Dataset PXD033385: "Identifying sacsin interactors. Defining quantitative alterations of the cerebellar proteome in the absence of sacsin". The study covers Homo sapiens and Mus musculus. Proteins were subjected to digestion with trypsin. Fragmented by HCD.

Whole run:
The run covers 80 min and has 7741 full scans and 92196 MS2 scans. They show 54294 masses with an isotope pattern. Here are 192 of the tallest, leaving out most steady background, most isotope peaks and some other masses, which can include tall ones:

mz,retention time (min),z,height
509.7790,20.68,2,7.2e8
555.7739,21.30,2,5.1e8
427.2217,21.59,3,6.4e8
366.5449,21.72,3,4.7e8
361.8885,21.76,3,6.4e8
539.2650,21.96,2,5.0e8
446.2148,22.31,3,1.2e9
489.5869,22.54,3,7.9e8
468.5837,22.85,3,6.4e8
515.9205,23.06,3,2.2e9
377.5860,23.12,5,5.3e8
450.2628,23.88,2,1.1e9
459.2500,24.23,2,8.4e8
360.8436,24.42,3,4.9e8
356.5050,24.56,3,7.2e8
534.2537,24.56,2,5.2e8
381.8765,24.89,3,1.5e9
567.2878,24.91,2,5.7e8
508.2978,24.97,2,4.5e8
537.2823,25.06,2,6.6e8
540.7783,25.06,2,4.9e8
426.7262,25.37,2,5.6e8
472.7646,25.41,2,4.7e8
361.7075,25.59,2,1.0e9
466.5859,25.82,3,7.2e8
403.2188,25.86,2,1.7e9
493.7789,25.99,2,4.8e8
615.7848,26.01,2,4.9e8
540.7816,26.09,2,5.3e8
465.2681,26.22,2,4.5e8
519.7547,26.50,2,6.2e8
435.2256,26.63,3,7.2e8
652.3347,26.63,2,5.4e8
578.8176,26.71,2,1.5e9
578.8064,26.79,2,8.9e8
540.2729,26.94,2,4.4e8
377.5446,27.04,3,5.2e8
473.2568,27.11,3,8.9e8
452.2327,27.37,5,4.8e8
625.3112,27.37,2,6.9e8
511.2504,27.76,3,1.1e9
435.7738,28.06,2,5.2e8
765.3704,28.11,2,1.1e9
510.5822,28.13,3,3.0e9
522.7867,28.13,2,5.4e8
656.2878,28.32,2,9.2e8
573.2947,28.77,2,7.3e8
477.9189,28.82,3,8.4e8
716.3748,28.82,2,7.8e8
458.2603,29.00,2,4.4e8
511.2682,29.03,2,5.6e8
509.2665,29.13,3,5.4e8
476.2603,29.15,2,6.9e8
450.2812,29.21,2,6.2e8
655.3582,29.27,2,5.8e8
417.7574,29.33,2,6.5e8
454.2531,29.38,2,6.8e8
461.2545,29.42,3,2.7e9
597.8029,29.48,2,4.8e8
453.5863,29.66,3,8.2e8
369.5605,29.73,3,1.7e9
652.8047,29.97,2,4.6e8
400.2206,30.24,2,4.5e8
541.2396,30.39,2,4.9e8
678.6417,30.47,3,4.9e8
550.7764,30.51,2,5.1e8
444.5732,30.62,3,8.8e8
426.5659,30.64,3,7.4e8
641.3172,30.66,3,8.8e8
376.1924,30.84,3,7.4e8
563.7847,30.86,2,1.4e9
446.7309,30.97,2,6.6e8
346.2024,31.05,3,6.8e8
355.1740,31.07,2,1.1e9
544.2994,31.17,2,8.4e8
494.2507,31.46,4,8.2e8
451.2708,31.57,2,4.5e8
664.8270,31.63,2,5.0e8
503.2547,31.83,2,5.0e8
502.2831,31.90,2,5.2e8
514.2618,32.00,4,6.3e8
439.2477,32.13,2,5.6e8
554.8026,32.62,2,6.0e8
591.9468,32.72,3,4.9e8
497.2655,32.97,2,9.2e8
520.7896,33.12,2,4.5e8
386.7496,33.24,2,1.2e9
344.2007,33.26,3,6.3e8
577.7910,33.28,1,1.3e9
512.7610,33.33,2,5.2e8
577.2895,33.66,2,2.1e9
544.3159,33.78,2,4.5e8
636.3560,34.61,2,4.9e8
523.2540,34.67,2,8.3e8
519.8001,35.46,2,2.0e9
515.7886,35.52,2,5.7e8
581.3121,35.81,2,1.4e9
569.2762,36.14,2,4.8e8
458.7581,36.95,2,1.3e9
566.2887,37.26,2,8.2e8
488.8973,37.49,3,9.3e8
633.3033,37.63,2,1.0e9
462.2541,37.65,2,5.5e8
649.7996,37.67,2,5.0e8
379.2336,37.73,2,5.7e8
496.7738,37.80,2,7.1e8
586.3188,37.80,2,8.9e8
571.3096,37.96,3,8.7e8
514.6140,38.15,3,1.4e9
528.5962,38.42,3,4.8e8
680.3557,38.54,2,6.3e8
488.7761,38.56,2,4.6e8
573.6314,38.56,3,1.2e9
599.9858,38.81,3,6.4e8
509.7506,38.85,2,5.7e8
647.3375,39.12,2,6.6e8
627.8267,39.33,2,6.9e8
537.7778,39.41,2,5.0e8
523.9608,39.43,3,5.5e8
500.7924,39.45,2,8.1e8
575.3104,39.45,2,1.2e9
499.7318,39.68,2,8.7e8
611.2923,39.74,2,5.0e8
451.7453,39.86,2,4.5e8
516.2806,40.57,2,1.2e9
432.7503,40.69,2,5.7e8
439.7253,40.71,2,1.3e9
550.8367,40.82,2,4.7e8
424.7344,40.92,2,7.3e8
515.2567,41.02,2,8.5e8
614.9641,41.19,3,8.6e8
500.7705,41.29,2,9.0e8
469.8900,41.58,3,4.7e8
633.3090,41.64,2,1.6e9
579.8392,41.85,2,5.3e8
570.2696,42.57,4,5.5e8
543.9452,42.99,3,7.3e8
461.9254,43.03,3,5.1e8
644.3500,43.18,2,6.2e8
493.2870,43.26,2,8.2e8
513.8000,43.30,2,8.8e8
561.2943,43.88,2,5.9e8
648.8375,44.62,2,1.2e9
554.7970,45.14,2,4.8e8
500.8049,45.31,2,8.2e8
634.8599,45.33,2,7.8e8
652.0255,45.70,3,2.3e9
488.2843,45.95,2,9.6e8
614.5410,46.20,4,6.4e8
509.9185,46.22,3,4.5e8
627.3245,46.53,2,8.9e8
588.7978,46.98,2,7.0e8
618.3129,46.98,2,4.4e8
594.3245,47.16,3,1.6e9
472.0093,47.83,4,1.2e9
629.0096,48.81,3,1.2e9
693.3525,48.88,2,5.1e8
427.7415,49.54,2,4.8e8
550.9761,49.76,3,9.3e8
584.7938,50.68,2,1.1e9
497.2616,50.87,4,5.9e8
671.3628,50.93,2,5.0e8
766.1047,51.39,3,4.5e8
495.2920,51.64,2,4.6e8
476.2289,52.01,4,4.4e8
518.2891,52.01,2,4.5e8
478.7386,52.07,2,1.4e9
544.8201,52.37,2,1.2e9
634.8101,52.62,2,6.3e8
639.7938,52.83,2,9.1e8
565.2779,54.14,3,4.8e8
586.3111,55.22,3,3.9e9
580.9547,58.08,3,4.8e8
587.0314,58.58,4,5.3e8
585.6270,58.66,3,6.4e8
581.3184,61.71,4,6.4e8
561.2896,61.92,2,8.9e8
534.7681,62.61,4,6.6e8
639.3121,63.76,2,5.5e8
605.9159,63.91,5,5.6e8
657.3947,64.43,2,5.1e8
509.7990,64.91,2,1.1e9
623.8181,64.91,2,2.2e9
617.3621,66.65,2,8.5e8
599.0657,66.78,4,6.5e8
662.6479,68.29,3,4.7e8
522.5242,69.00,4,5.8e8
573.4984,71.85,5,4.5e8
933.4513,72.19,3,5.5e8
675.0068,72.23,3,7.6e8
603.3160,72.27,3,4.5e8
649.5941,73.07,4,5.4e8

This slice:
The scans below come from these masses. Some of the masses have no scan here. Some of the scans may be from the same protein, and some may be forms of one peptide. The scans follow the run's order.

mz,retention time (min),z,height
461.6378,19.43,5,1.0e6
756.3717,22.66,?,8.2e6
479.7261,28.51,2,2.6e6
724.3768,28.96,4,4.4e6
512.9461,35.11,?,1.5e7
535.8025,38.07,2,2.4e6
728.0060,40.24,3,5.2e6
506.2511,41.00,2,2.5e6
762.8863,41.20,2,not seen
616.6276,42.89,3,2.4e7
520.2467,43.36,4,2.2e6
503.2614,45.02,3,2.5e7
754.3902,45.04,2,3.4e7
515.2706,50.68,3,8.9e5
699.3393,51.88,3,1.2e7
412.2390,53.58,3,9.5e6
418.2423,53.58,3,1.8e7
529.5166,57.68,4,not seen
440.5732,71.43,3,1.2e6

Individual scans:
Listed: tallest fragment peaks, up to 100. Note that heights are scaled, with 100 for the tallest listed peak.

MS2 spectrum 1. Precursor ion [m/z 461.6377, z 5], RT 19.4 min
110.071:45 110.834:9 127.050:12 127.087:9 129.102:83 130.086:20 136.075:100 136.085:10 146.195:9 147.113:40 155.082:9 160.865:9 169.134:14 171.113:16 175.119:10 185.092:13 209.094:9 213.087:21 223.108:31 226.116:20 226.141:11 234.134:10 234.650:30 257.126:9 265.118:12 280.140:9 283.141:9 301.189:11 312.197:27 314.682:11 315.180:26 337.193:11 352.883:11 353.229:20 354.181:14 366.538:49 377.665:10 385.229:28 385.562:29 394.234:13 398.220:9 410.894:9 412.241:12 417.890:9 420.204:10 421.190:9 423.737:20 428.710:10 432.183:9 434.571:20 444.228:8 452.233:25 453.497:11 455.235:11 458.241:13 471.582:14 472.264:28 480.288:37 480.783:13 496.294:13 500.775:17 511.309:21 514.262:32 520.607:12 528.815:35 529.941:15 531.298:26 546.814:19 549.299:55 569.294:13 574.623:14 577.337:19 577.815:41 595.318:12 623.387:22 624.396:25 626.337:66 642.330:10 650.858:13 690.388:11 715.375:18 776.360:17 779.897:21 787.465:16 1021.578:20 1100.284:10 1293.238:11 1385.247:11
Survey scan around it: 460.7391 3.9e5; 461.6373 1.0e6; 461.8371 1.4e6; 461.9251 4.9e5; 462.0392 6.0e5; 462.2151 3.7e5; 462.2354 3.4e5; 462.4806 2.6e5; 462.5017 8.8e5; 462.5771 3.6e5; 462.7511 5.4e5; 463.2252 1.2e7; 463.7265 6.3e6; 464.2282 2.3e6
Call: GNKPVSYEEAHAPHYIAHRK, very high
Assignments:
imm. H: 110.071
y1-H2O+: 129.102
y1-NH3+: 130.086
imm. Y: 136.075
y1+: 147.113
internal-AHA: 280.140
b3-NH3+: 283.141
y6++: 394.234
precursor-NH3^5: 458.241
b5+: 496.294
y4+: 511.309
y9++: 546.814
y14+++: 574.623
y5+: 624.396
y11-NH3++: 642.330
y11++: 650.858
y12++: 715.375
y13++: 779.897
y6+: 787.465
y8+: 1021.578

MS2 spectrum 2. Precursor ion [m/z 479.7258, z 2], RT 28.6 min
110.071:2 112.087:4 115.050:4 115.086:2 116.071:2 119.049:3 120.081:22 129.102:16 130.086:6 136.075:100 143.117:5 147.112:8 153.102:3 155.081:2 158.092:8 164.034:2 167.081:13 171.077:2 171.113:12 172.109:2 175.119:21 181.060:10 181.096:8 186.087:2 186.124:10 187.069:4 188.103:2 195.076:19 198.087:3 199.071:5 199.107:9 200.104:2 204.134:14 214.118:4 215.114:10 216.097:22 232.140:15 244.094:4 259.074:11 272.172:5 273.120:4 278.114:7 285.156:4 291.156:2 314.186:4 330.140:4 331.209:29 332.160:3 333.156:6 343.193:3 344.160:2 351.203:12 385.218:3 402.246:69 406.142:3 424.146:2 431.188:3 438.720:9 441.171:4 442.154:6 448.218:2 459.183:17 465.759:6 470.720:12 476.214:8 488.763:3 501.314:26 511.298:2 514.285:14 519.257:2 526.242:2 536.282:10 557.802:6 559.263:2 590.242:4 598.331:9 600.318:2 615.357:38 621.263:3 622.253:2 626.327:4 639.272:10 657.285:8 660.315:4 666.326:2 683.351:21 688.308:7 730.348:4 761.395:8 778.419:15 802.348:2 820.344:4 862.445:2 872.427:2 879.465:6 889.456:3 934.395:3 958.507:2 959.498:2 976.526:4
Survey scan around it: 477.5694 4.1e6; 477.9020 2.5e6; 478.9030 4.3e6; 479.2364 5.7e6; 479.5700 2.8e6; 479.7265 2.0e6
Call: QM(+15.99)FGQFGK, high
Assignments:
imm. F: 120.081
y1-H2O+: 129.102
y1-NH3+: 130.086
y1+: 147.112
y2-H2O+: 186.124
y2+: 204.134
b2-NH3+: 259.074
y3+: 351.203
b3-NH3+: 406.142
precursor-H2O++: 470.720
y5-NH3+: 519.257
y5+: 536.282
b5-H2O+: 590.242
y6-NH3+: 666.326
y6+: 683.351
Likely also present: SQGGEPTYNVAVGR, charge 3, m/z 478.90; its peaks: y1+ 175.119, b2+ 216.097, y2+ 232.140, b3+ 273.120, b4+ 330.140, y3+ 331.209, y4+ 402.246, b5+ 459.183, y5+ 501.314, y6+ 615.357, b7+ 657.285, y7+ 778.419, b8+ 820.344, y8+ 879.465, b9+ 934.395, y9+ 976.526

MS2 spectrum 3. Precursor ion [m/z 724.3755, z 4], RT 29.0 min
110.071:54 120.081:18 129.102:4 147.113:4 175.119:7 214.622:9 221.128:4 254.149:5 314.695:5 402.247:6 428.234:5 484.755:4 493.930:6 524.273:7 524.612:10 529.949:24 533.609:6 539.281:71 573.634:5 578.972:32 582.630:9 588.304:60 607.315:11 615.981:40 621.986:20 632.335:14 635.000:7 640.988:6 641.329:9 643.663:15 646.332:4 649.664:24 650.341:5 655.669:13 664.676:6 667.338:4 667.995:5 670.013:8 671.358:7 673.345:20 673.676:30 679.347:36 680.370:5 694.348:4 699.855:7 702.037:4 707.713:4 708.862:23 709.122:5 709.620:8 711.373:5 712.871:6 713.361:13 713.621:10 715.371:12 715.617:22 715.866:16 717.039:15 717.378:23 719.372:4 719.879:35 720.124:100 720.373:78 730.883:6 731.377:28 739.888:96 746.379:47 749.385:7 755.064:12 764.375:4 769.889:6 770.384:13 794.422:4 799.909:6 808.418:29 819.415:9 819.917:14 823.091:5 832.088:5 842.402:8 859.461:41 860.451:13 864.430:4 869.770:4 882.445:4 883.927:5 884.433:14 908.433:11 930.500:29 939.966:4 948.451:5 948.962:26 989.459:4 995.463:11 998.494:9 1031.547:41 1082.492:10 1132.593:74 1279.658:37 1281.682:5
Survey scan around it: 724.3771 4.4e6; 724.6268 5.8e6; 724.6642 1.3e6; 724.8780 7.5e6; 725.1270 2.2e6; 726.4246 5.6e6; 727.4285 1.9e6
Call: RRDQQQRPLYHHFTTAINTENIR, very high
Assignments:
imm. H: 110.071
imm. F: 120.081
y1+: 175.119
b3++: 214.622
y3+: 402.247
b3+: 428.234
b7++: 484.755
b12+++: 539.281
b13+++: 588.304
b14+++: 621.986
y5+: 632.335
b15+++: 655.669
b10++: 671.358
b16+++: 679.347
y12-H2O++: 699.855
y12++: 708.862
b17+++: 717.039
b17+++ iso1: 717.378
precursor-H2O++++: 719.879
precursor-NH3++++: 720.124
precursor-NH3++++ iso1: 720.373
b11-H2O++: 730.883
b11-NH3++: 731.377
b11++: 739.888
y6+: 746.379
b18+++: 755.064
b12-NH3++: 799.909
b12++: 808.418
y20+++: 823.091
y7+: 859.461
b21+++: 869.770
y8+: 930.500
y9+: 1031.547
y10+: 1132.593
y11+: 1279.658

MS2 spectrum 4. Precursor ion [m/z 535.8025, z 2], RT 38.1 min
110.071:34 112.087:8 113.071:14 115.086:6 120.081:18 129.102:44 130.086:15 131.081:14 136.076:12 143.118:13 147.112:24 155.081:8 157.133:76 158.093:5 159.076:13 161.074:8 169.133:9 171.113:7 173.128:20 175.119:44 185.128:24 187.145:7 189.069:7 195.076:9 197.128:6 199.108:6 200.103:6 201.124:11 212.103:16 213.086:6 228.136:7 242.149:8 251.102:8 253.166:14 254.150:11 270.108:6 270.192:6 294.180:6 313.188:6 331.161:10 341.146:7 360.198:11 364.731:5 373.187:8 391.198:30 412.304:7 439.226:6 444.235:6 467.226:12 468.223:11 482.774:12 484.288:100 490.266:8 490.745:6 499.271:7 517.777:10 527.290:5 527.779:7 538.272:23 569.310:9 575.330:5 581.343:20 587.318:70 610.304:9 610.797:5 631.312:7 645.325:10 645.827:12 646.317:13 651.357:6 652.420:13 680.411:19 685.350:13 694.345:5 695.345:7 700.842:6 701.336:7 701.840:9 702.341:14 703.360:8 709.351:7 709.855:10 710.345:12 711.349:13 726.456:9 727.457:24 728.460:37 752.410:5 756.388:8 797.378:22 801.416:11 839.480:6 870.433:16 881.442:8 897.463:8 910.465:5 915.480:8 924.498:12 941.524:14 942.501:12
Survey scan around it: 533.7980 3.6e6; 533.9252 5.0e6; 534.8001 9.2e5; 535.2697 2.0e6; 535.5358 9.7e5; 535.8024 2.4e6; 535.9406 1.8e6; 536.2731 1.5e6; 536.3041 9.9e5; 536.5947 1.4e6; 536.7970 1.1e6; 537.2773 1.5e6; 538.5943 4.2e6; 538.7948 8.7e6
Call: LRVDPVN(-17.03)FK, high
Assignments:
imm. R-NH3: 112.087
imm. F: 120.081
y1-H2O+: 129.102
y1-NH3+: 130.086
y1+: 147.112
b2-NH3+: 253.166
b2+: 270.192
y2+: 294.180
y3-H2O+: 373.187
y3+: 391.198
b4+: 484.288
y4+: 490.266
precursor-NH3++: 527.290
b5+: 581.343
y5+: 587.318
b6+: 680.411
y6+: 702.341
y7+: 801.416
b8+: 924.498

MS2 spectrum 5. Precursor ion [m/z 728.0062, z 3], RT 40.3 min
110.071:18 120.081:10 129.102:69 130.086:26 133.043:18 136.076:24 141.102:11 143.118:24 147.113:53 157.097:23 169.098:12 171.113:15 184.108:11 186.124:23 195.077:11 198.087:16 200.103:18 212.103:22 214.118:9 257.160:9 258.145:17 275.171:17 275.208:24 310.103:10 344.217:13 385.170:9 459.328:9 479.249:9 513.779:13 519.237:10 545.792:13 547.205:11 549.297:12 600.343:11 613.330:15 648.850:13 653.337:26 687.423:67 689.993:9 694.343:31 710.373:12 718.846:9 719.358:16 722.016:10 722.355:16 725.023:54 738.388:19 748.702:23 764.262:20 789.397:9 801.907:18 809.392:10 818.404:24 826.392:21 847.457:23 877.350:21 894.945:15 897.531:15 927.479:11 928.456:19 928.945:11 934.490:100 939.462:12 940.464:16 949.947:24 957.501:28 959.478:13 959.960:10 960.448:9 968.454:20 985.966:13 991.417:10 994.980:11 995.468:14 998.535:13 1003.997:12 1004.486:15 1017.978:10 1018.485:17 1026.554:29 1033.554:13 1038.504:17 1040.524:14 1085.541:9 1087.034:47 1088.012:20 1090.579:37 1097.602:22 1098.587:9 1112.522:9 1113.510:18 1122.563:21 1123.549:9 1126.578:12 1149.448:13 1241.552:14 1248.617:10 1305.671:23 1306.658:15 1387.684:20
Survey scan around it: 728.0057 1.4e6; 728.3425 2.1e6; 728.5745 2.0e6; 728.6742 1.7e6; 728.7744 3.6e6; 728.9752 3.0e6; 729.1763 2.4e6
Call: NPDGYC(+57.02)GLGGTGVSC(+57.02)PMAIKK, very high
Assignments:
y1-H2O+: 129.102
y1-NH3+: 130.086
imm. C(cam): 133.043
imm. Y: 136.076
y1+: 147.113
a2+: 184.108
b2-NH3+: 195.077
b2+: 212.103
internal-TGV: 258.145
y2+: 275.208
b3-NH3+: 310.103
y6++: 344.217
y4+: 459.328
y10++: 545.792
b5+: 547.205
y13++: 653.337
y6+: 687.423
y20+++: 689.993
precursor-H2O+++: 722.016
precursor-H2O+++ iso1: 722.355
y15++: 738.388
b7+: 764.262
y16-H2O++: 809.392
y16++: 818.404
y7+: 847.457
b8+: 877.350
y18++: 928.456
y8+: 934.490
y19++: 985.966
y9+: 1033.554
y10+: 1090.579
b12+: 1149.448
y13+: 1305.671

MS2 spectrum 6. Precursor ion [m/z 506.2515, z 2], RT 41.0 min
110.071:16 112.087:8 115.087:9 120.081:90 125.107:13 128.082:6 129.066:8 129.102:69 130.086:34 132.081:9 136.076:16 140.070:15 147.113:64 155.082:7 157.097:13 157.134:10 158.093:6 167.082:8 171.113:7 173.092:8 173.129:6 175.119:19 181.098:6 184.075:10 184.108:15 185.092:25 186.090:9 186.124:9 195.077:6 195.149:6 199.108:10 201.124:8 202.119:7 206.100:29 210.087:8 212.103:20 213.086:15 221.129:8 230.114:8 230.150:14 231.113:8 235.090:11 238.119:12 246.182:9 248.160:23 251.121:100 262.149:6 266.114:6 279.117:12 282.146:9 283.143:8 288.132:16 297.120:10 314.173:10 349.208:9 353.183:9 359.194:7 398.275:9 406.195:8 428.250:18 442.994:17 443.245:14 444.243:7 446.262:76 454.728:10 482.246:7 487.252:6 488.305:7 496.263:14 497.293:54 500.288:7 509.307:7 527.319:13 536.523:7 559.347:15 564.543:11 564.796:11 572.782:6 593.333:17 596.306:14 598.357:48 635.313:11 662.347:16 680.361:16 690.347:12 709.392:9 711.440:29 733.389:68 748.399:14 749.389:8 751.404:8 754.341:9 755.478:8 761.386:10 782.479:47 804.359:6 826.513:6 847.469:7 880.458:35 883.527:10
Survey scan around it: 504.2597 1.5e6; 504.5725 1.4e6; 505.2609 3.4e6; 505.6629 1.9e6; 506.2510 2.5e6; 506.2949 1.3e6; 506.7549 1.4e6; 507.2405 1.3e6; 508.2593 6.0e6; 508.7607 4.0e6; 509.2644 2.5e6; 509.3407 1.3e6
Call: MFAS(-18.01)FPTTK, high
Assignments:
imm. F: 120.081
y1-H2O+: 129.102
y1-NH3+: 130.086
y1+: 147.113
y2-H2O+: 230.150
y2+: 248.160
a2+: 251.121
b2+: 279.117
internal-FAS(-18.01): 288.132
y3+: 349.208
y4-H2O+: 428.250
y4+: 446.262
y5+: 593.333
y6+: 662.347
y7+: 733.389
y8+: 880.458

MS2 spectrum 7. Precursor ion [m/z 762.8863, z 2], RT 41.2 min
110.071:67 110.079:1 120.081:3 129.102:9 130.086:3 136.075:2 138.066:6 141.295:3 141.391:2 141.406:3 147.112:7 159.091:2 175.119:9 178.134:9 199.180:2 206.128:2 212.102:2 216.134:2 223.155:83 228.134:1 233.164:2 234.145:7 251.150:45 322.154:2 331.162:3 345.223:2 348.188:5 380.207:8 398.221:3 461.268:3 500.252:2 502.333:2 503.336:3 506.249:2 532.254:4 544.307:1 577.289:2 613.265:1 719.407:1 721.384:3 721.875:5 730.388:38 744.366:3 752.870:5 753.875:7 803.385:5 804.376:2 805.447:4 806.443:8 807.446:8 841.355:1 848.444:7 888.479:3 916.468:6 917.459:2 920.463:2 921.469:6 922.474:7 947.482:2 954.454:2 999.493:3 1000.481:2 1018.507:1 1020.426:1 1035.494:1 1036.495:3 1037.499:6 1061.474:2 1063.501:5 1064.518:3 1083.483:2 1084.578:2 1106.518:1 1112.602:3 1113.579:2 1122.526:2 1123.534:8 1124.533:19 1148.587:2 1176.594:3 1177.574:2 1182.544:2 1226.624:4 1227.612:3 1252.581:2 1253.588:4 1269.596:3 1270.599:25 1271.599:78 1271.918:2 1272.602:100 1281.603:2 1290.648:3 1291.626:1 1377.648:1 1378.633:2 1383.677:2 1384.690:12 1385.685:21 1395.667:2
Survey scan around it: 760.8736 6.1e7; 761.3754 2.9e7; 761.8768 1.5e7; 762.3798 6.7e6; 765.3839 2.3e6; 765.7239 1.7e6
Call: WYRAPEIM(+15.99)LNSK via the M+1 peak, very high
Assignments:
y1-H2O+: 129.102
y1-NH3+: 130.086
imm. Y: 136.075
y1+: 147.112
imm. W: 159.091
y2-H2O+: 216.134
y2+: 234.145
a2+: 322.154
y3-NH3+: 331.162
y3+: 348.188
y4+: 461.268
b3+: 506.249
b8++: 532.254
y5-CH4SO+: 544.307
b4+: 577.289
y6+: 721.384
precursor-CH4SO++: 730.388
precursor-NH3++: 753.875
b6+: 803.385
b7+: 916.468
y8+: 947.482
y9+: 1018.507
b8+: 1063.501
a9+: 1148.587
b9+: 1176.594
b10-CH4SO+: 1226.624
b10-H2O+: 1272.602
b10+: 1290.648
b11+: 1377.648

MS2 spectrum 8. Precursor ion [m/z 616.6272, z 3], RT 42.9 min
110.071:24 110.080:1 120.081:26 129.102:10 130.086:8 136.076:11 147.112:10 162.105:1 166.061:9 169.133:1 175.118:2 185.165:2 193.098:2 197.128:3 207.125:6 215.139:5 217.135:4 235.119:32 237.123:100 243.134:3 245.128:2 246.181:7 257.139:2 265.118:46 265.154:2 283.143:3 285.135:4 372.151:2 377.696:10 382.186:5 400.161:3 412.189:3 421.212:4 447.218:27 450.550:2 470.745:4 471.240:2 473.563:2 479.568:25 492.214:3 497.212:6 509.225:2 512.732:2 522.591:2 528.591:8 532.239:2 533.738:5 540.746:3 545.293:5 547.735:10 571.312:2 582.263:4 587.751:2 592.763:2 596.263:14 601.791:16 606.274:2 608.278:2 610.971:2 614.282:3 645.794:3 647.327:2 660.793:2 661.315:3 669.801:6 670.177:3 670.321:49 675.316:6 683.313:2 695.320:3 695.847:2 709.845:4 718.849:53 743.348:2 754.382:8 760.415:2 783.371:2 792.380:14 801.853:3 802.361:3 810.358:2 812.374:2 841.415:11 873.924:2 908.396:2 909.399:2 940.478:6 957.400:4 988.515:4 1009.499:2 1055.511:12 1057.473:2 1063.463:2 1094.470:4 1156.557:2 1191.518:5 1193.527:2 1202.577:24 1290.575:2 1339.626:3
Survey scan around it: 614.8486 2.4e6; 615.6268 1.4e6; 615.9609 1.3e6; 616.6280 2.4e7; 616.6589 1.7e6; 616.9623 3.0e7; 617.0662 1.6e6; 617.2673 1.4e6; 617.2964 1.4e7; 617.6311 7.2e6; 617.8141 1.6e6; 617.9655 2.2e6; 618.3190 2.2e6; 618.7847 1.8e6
Call: TYFPHFDVSHGS(+27.99)AQVK, moderate
Assignments:
imm. H: 110.071
imm. F: 120.081
y1-H2O+: 129.102
y1-NH3+: 130.086
imm. Y: 136.076
y1+: 147.112
internal-PH-CO: 207.125
internal-FP-CO: 217.135
internal-PH: 235.119
a2+: 237.123
internal-FP: 245.128
y2+: 246.181
internal-HF-CO: 257.139
b2+: 265.118
internal-HF: 285.135
internal-GS(+27.99)AQ: 372.151
y7++: 377.696
internal-FPH: 382.186
internal-HFD: 400.161
b3+: 412.189
y8++: 421.212
y9++: 470.745
y13+++: 479.568
internal-PHFD: 497.212
y14+++: 528.591
y11++: 601.791
y12-H2O++: 661.315
y12++: 670.321
internal-PHFDVS: 683.313
y13-H2O++: 709.845
y13++: 718.849
y7+: 754.382
y14-H2O++: 783.371
y14++: 792.380
b14++: 801.853
b14++ iso1: 802.361
y8+: 841.415
b7+: 908.396
y9+: 940.478
y10+: 1055.511
y11+: 1202.577
y12+: 1339.626

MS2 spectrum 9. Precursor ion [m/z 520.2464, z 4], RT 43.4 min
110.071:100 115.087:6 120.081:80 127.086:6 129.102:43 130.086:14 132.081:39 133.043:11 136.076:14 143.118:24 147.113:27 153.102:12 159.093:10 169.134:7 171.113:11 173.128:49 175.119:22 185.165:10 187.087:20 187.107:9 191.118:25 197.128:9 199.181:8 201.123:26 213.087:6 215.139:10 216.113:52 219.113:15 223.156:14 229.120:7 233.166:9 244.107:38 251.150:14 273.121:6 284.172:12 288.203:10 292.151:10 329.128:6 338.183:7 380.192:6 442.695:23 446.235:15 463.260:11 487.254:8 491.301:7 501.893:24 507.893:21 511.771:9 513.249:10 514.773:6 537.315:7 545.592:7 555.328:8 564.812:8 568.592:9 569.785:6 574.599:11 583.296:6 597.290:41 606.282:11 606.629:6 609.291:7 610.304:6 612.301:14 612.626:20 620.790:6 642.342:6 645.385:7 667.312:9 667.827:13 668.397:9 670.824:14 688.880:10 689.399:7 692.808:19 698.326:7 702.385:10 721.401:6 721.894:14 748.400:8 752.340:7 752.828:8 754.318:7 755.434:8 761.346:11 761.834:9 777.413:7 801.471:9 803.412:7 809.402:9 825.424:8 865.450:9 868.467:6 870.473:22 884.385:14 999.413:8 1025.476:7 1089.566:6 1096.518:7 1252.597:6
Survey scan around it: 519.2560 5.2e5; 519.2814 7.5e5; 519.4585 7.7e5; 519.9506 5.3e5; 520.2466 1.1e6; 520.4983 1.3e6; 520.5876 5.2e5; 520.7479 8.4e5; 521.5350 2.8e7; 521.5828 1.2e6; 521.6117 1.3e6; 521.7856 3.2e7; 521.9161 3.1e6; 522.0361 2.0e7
Call: GWLSLHTGNLDGEDHAAER, very high
Assignments:
imm. H: 110.071
imm. W: 159.093
y1+: 175.119
a2+: 216.113
b2+: 244.107
internal-TGN: 273.121
y5++: 292.151
internal-SLH: 338.183
y8++: 442.695
y4+: 446.235
y14+++: 507.893
y15+++: 545.592
b16+++: 568.592
y16+++: 574.599
y5+: 583.296
y17+++: 612.301
y13++: 692.808
y6+: 698.326
y14-H2O++: 752.340
y14-NH3++: 752.828
y14++: 761.346
b7-H2O+: 777.413
y8+: 884.385
y9+: 999.413

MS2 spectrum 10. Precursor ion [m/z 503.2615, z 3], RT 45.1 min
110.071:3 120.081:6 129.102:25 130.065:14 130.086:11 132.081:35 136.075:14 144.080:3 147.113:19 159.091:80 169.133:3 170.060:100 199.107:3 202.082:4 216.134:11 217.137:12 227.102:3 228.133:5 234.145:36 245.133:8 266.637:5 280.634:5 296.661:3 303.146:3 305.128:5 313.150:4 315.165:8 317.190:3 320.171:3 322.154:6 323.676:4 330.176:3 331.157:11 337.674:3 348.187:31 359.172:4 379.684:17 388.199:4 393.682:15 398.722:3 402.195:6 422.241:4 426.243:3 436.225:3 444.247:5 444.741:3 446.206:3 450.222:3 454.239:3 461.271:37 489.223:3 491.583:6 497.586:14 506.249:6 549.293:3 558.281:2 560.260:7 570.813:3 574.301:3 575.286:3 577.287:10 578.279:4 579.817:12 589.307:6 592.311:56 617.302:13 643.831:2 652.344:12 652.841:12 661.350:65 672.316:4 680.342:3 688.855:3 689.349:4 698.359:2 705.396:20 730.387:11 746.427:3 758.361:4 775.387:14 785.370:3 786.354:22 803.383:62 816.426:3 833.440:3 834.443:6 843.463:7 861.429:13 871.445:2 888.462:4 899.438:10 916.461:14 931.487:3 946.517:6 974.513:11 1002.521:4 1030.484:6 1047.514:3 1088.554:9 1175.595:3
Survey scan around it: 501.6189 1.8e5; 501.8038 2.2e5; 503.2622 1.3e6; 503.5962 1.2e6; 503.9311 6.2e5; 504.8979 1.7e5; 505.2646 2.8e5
Call: WYRAPEIMLNSK, very high
Assignments:
y1-H2O+: 129.102
y1-NH3+: 130.086
imm. Y: 136.075
y1+: 147.113
imm. W: 159.091
internal-PE-CO: 199.107
internal-NS: 202.082
y2-H2O+: 216.134
internal-IM-CO: 217.137
internal-PE: 227.102
internal-LN: 228.133
y2+: 234.145
internal-IM: 245.133
b4-NH3++: 280.634
y5++: 296.661
internal-LNS: 315.165
internal-YR: 320.171
a2+: 322.154
y3-H2O+: 330.176
y3-NH3+: 331.157
b5++: 337.674
y3+: 348.187
internal-MLN: 359.172
b6-NH3++: 393.682
b6++: 402.195
y4-NH3+: 444.247
internal-MLNS: 446.206
b7-NH3++: 450.222
internal-RAPE: 454.239
y4+: 461.271
b3-NH3+: 489.223
precursor-NH3+++: 497.586
b3+: 506.249
a4+: 549.293
b4-NH3+: 560.260
y10-H2O++: 570.813
y5-H2O+: 574.301
y5-NH3+: 575.286
b4+: 577.287
y10++: 579.817
y5+: 592.311
y11-H2O++: 652.344
y11-NH3++: 652.841
y11++: 661.350
y6+: 705.396
a6+: 775.387
b6-H2O+: 785.370
b6-NH3+: 786.354
b6+: 803.383
y7-H2O+: 816.426
y7+: 834.443
b7-NH3+: 899.438
b7+: 916.461
y8+: 931.487
y9+: 1002.521
b8-NH3+: 1030.484
b8+: 1047.514

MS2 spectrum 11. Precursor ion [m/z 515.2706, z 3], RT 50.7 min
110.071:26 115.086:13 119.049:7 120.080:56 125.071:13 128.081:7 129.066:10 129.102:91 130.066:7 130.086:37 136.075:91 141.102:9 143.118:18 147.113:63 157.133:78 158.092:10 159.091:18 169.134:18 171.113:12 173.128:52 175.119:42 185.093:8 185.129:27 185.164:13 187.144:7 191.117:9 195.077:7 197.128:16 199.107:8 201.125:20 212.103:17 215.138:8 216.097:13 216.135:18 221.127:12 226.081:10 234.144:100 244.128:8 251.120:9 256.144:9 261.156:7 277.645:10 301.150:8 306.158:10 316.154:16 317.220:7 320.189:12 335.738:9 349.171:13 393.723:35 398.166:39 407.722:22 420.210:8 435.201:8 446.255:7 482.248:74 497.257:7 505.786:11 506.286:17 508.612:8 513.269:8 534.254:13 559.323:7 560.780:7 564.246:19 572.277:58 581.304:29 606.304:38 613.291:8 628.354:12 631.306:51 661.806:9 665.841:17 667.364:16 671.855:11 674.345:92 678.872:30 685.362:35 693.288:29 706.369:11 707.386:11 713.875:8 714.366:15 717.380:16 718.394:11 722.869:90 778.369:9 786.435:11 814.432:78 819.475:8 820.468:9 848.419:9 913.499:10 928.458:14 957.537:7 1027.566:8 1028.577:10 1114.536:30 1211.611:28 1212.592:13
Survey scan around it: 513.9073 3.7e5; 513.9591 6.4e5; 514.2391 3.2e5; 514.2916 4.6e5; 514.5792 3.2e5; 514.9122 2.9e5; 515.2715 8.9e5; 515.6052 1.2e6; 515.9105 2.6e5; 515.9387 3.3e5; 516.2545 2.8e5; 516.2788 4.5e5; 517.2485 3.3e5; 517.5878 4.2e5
Call: VPWNRLFPNADSK, very high
Assignments:
imm. F: 120.080
y1-H2O+: 129.102
y1-NH3+: 130.086
y1+: 147.113
imm. W: 159.091
a2+: 169.134
b2+: 197.128
y2-H2O+: 216.135
y2+: 234.144
y6++: 316.154
y3+: 349.171
internal-PNAD: 398.166
y4+: 420.210
y12+++: 482.248
b4+: 497.257
b8++: 505.786
y5+: 534.254
y10++: 581.304
y6-H2O+: 613.291
y6+: 631.306
y11-NH3++: 665.841
internal-PWNRL: 667.364
y11++: 674.345
y12-H2O++: 713.875
y12-NH3++: 714.366
y12++: 722.869
y7+: 778.369
internal-PWNRLF: 814.432
b7+: 913.499

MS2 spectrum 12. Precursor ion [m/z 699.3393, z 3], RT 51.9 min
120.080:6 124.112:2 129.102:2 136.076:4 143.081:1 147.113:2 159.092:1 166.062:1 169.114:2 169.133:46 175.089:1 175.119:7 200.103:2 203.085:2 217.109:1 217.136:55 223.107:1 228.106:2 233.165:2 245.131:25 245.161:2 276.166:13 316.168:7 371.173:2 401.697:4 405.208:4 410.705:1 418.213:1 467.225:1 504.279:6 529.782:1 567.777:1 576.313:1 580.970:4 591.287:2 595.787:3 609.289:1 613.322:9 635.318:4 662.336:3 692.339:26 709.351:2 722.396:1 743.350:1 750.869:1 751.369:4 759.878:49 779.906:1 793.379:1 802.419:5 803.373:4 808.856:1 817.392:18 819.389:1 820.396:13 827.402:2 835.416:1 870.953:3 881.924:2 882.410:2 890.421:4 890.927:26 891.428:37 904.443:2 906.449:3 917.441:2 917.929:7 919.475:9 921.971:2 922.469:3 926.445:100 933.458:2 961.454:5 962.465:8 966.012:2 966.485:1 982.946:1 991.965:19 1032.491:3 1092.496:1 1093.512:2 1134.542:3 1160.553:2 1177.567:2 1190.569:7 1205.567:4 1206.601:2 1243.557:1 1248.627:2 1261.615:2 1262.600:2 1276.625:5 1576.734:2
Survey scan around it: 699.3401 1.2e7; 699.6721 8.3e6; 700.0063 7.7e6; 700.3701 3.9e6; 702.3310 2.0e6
Call: LMAFDTRAPMAAQGMVETR, very high
Assignments:
imm. F: 120.080
internal-AA: 143.081
internal-MA-CO: 175.089
y1+: 175.119
internal-AQ: 200.103
internal-MA: 203.085
a2+: 217.136
b2+: 245.131
y2+: 276.166
b3+: 316.168
internal-APMA: 371.173
y7-H2O++: 401.697
y3+: 405.208
y7++: 410.705
b7++: 418.213
y4+: 504.279
b10++: 567.777
y11++: 595.787
y5+: 635.318
y6+: 692.339
y13++: 709.351
y14-H2O++: 750.869
y14-NH3++: 751.369
y14++: 759.878
y7-NH3+: 803.373
y15++: 817.392
y7+: 820.396
b7+: 835.416
y16-H2O++: 881.924
y16-NH3++: 882.410
y16++: 890.927
y8+: 891.428
b8+: 906.449
y17-H2O++: 917.441
y17-NH3++: 917.929
y17++: 926.445
b18++: 961.454
y9+: 962.465
y18-H2O++: 982.946
y18++: 991.965
y10+: 1093.512
b10+: 1134.542
y11+: 1190.569
b11+: 1205.567
a12+: 1248.627
y12+: 1261.615
b12+: 1276.625

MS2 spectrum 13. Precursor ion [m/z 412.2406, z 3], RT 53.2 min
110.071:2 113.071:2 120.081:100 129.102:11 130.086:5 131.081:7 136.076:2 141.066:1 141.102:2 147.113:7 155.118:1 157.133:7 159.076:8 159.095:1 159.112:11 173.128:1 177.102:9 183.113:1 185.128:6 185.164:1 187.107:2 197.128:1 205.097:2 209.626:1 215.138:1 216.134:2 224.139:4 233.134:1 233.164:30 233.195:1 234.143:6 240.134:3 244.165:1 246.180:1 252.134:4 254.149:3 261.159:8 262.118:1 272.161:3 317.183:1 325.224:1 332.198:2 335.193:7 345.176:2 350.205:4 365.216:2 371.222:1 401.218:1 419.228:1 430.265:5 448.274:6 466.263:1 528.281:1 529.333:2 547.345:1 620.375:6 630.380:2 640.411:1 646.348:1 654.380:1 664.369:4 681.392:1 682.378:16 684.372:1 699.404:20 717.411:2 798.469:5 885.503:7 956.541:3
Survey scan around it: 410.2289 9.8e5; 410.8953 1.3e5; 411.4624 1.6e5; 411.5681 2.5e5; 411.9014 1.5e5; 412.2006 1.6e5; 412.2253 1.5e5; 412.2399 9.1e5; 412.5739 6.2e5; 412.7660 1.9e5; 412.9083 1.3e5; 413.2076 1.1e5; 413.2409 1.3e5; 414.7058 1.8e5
Call: no confident match

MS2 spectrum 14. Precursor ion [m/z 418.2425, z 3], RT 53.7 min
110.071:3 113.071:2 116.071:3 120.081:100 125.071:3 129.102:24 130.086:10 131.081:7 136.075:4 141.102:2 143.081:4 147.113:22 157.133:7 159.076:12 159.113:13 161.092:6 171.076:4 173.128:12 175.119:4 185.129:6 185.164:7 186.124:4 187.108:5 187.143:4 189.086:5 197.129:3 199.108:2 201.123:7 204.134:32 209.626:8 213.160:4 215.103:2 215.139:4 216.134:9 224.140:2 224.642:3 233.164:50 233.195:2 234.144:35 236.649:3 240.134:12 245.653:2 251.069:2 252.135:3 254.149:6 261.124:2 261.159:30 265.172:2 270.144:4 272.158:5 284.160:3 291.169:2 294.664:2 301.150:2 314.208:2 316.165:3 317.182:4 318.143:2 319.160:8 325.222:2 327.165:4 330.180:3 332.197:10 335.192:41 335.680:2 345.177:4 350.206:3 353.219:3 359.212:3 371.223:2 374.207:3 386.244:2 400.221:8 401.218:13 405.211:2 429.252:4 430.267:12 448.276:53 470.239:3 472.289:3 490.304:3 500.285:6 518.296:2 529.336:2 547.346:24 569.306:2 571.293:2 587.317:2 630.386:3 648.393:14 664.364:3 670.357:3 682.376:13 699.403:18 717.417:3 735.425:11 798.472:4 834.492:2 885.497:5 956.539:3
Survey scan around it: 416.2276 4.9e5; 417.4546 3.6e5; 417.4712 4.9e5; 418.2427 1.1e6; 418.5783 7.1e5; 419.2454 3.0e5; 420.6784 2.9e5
Call: FLASVSTVLTSK, low; FIASVSTVLTSK, low
Leucine and isoleucine cannot be told apart here.
Assignments, assuming the first:
imm. F: 120.081
y1-H2O+: 129.102
y1-NH3+: 130.086
internal-AS-CO: 131.081
y1+: 147.113
internal-LA-CO: 157.133
internal-AS: 159.076
internal-SV-CO: 159.113
internal-ST-CO: 161.092
internal-ST-H2O: 171.076
internal-TV-CO: 173.128
internal-LA: 185.129
internal-VL-CO: 185.164
internal-SV: 187.108
internal-LT-CO: 187.143
internal-ST: 189.086
internal-LT-H2O: 197.129
internal-TV: 201.123
internal-VL: 213.160
internal-LT: 215.139
y2-H2O+: 216.134
y4++: 224.642
a2+: 233.164
y2+: 234.144
internal-LAS-H2O: 254.149
b2+: 261.159
y5-H2O++: 265.172
internal-LAS: 272.158
internal-TVL: 314.208
y3-H2O+: 317.182
b3+: 332.197
y3+: 335.192
internal-ASVS: 345.177
y7-H2O++: 359.212
b4-H2O+: 401.218
y4-H2O+: 430.267
y4+: 448.276
a5+: 490.304
b5-H2O+: 500.285
b5+: 518.296
y5-H2O+: 529.336
y5+: 547.346
b6-H2O+: 587.317
y6-H2O+: 630.386
y6+: 648.393
y7-H2O+: 717.417
y7+: 735.425
y8+: 834.492

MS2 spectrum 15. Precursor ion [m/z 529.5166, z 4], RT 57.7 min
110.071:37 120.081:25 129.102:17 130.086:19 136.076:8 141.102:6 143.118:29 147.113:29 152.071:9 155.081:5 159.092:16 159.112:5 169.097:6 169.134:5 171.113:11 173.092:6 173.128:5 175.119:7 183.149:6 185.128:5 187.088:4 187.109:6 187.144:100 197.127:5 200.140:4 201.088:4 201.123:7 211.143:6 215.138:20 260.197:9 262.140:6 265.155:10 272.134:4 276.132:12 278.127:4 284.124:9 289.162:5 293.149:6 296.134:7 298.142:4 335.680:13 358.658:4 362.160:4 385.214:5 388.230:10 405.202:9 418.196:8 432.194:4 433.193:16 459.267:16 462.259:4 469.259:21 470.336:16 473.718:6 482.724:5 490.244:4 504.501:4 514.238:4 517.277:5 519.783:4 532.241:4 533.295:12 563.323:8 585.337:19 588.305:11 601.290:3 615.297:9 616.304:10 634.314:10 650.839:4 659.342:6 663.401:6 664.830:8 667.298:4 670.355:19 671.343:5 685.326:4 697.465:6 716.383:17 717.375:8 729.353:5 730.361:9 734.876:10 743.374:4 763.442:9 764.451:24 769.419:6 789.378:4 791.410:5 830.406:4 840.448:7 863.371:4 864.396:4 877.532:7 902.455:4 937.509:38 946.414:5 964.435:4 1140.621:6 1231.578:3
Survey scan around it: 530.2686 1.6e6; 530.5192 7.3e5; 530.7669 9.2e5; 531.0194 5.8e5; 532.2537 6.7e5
Call: TLASHHPADFTPAVHASLDK, high
Assignments:
imm. H: 110.071
imm. F: 120.081
y1-H2O+: 129.102
y1-NH3+: 130.086
internal-PA-CO: 141.102
internal-AV-CO: 143.118
y1+: 147.113
internal-PA: 169.097
internal-AV: 171.113
internal-SL-CO: 173.128
internal-LA: 185.128
a2+: 187.144
b2-H2O+: 197.127
internal-SL: 201.123
b2+: 215.138
y2+: 262.140
internal-ASH-H2O: 278.127
internal-PAD: 284.124
internal-ASH: 296.134
y6++: 335.680
internal-SHH: 362.160
y7++: 385.214
internal-ASHH: 433.193
y4+: 462.259
y9++: 469.259
y10++: 519.783
internal-PADFT: 532.241
y5+: 533.295
y18+++: 634.314
y12++: 650.839
b13-H2O++: 664.830
y6+: 670.355
y14++: 734.876
y7+: 769.419
y8+: 840.448
y9+: 937.509

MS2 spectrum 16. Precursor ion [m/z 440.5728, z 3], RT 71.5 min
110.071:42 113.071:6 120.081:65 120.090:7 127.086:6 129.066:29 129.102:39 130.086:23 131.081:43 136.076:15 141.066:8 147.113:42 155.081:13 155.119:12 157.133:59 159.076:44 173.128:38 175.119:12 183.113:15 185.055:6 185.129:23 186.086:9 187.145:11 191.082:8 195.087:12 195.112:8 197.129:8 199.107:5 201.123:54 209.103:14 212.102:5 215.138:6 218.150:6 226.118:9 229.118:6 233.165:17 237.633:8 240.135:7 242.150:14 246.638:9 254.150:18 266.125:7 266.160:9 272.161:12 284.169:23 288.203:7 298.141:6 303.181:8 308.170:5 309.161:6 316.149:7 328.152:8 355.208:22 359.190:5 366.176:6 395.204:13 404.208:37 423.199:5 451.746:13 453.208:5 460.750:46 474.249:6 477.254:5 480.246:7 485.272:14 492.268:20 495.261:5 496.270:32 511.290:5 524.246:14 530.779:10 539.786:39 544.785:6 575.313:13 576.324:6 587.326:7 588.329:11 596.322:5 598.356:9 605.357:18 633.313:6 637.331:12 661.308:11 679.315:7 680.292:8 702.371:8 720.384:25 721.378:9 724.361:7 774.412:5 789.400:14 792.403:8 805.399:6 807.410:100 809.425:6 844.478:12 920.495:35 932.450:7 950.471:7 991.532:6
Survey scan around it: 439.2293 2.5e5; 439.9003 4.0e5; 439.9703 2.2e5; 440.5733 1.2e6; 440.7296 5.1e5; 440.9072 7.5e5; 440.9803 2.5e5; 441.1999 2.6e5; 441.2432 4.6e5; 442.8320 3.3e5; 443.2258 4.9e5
Call: GALSALSDLHAHK, very high
Assignments:
imm. H: 110.071
b2+: 129.066
y1-H2O+: 129.102
y1-NH3+: 130.086
internal-SA-CO: 131.081
internal-SA-H2O: 141.066
y1+: 147.113
internal-AL-CO: 157.133
internal-SA: 159.076
internal-LS-CO: 173.128
internal-LS-H2O: 183.113
internal-AL: 185.129
internal-LS: 201.123
internal-HA: 209.103
internal-DL: 229.118
b3+: 242.150
y4++: 246.638
internal-ALS-H2O: 254.150
y2-H2O+: 266.160
internal-ALS: 272.161
y2+: 284.169
internal-LSD-H2O: 298.141
y5++: 303.181
internal-LSD: 316.149
y3+: 355.208
internal-SALS: 359.190
internal-DLH: 366.176
y7-H2O++: 395.204
y7++: 404.208
y8-H2O++: 451.746
internal-SDLH: 453.208
y8++: 460.750
b10-H2O++: 474.249
y4+: 492.268
y9++: 496.270
y10-H2O++: 530.779
y10++: 539.786
y11-H2O++: 587.326
y5-NH3+: 588.329
y11++: 596.322
y5+: 605.357
y6-H2O+: 702.371
y6+: 720.384
y7-H2O+: 789.400
y7+: 807.410
y8+: 920.495
y9+: 991.532

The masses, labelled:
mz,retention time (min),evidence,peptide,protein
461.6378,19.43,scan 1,GNKPVSYEEAHAPHYIAHRK,Mrps24
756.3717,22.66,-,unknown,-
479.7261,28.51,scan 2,QM(+15.99)FGQFGK,Rbfox1 (or a close relative)
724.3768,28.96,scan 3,RRDQQQRPLYHHFTTAINTENIR,Gna13
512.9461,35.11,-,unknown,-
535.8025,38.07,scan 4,LRVDPVN(-17.03)FK,Hba (or a close relative)
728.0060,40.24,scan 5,NPDGYC(+57.02)GLGGTGVSC(+57.02)PMAIKK,Msra
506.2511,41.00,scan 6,MFAS(-18.01)FPTTK,Hba (or a close relative)
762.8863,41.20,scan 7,WYRAPEIM(+15.99)LNSK via the M+1 peak,Mapk1 (or a close relative)
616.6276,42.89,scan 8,TYFPHFDVSHGS(+27.99)AQVK (uncertain),"Hba (or a close relative), if the peptide is right"
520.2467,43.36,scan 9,GWLSLHTGNLDGEDHAAER,Mrps24
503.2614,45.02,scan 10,WYRAPEIMLNSK,Mapk1 (or a close relative)
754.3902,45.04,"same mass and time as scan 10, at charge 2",WYRAPEIMLNSK,Mapk1 (or a close relative)
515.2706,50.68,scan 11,VPWNRLFPNADSK,Mapk1
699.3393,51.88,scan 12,LMAFDTRAPMAAQGMVETR,Gna13
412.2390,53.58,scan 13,unknown,-
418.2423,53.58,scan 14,FLASVSTVLTSK (I or L uncertain),Hba (or a close relative)
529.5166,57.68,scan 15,TLASHHPADFTPAVHASLDK,Hba (or a close relative)
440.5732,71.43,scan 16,GALSALSDLHAHK,Hba (or a close relative)

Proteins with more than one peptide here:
- Scans 1 and 9: 2 peptides of Small ribosomal subunit protein uS3m (Mrps24, Q9CQV5). These scans cover residues 47-85 of its 167 residues.
- Scans 3 and 12: 2 peptides of Guanine nucleotide-binding protein subunit alpha-13 (Gna13, P27601). These scans cover residues 122-140 and 334-356 of its 377 residues.
- Scans 4, 6, 14, 15 and 16: 5 peptides of Hemoglobin subunit alpha (Hba, P01942). These scans cover residues 33-41, 79-100 and 109-140 of its 142 residues. 2 of the peptides could also come from a close relative. Scan 8 may belong here too.
- Scans 7, 10 and 11: 2 peptides of Mitogen-activated protein kinase 1 (Mapk1, P63085). These scans cover residues 190-201 and 271-283 of its 358 residues. 1 of the peptides could also come from a close relative.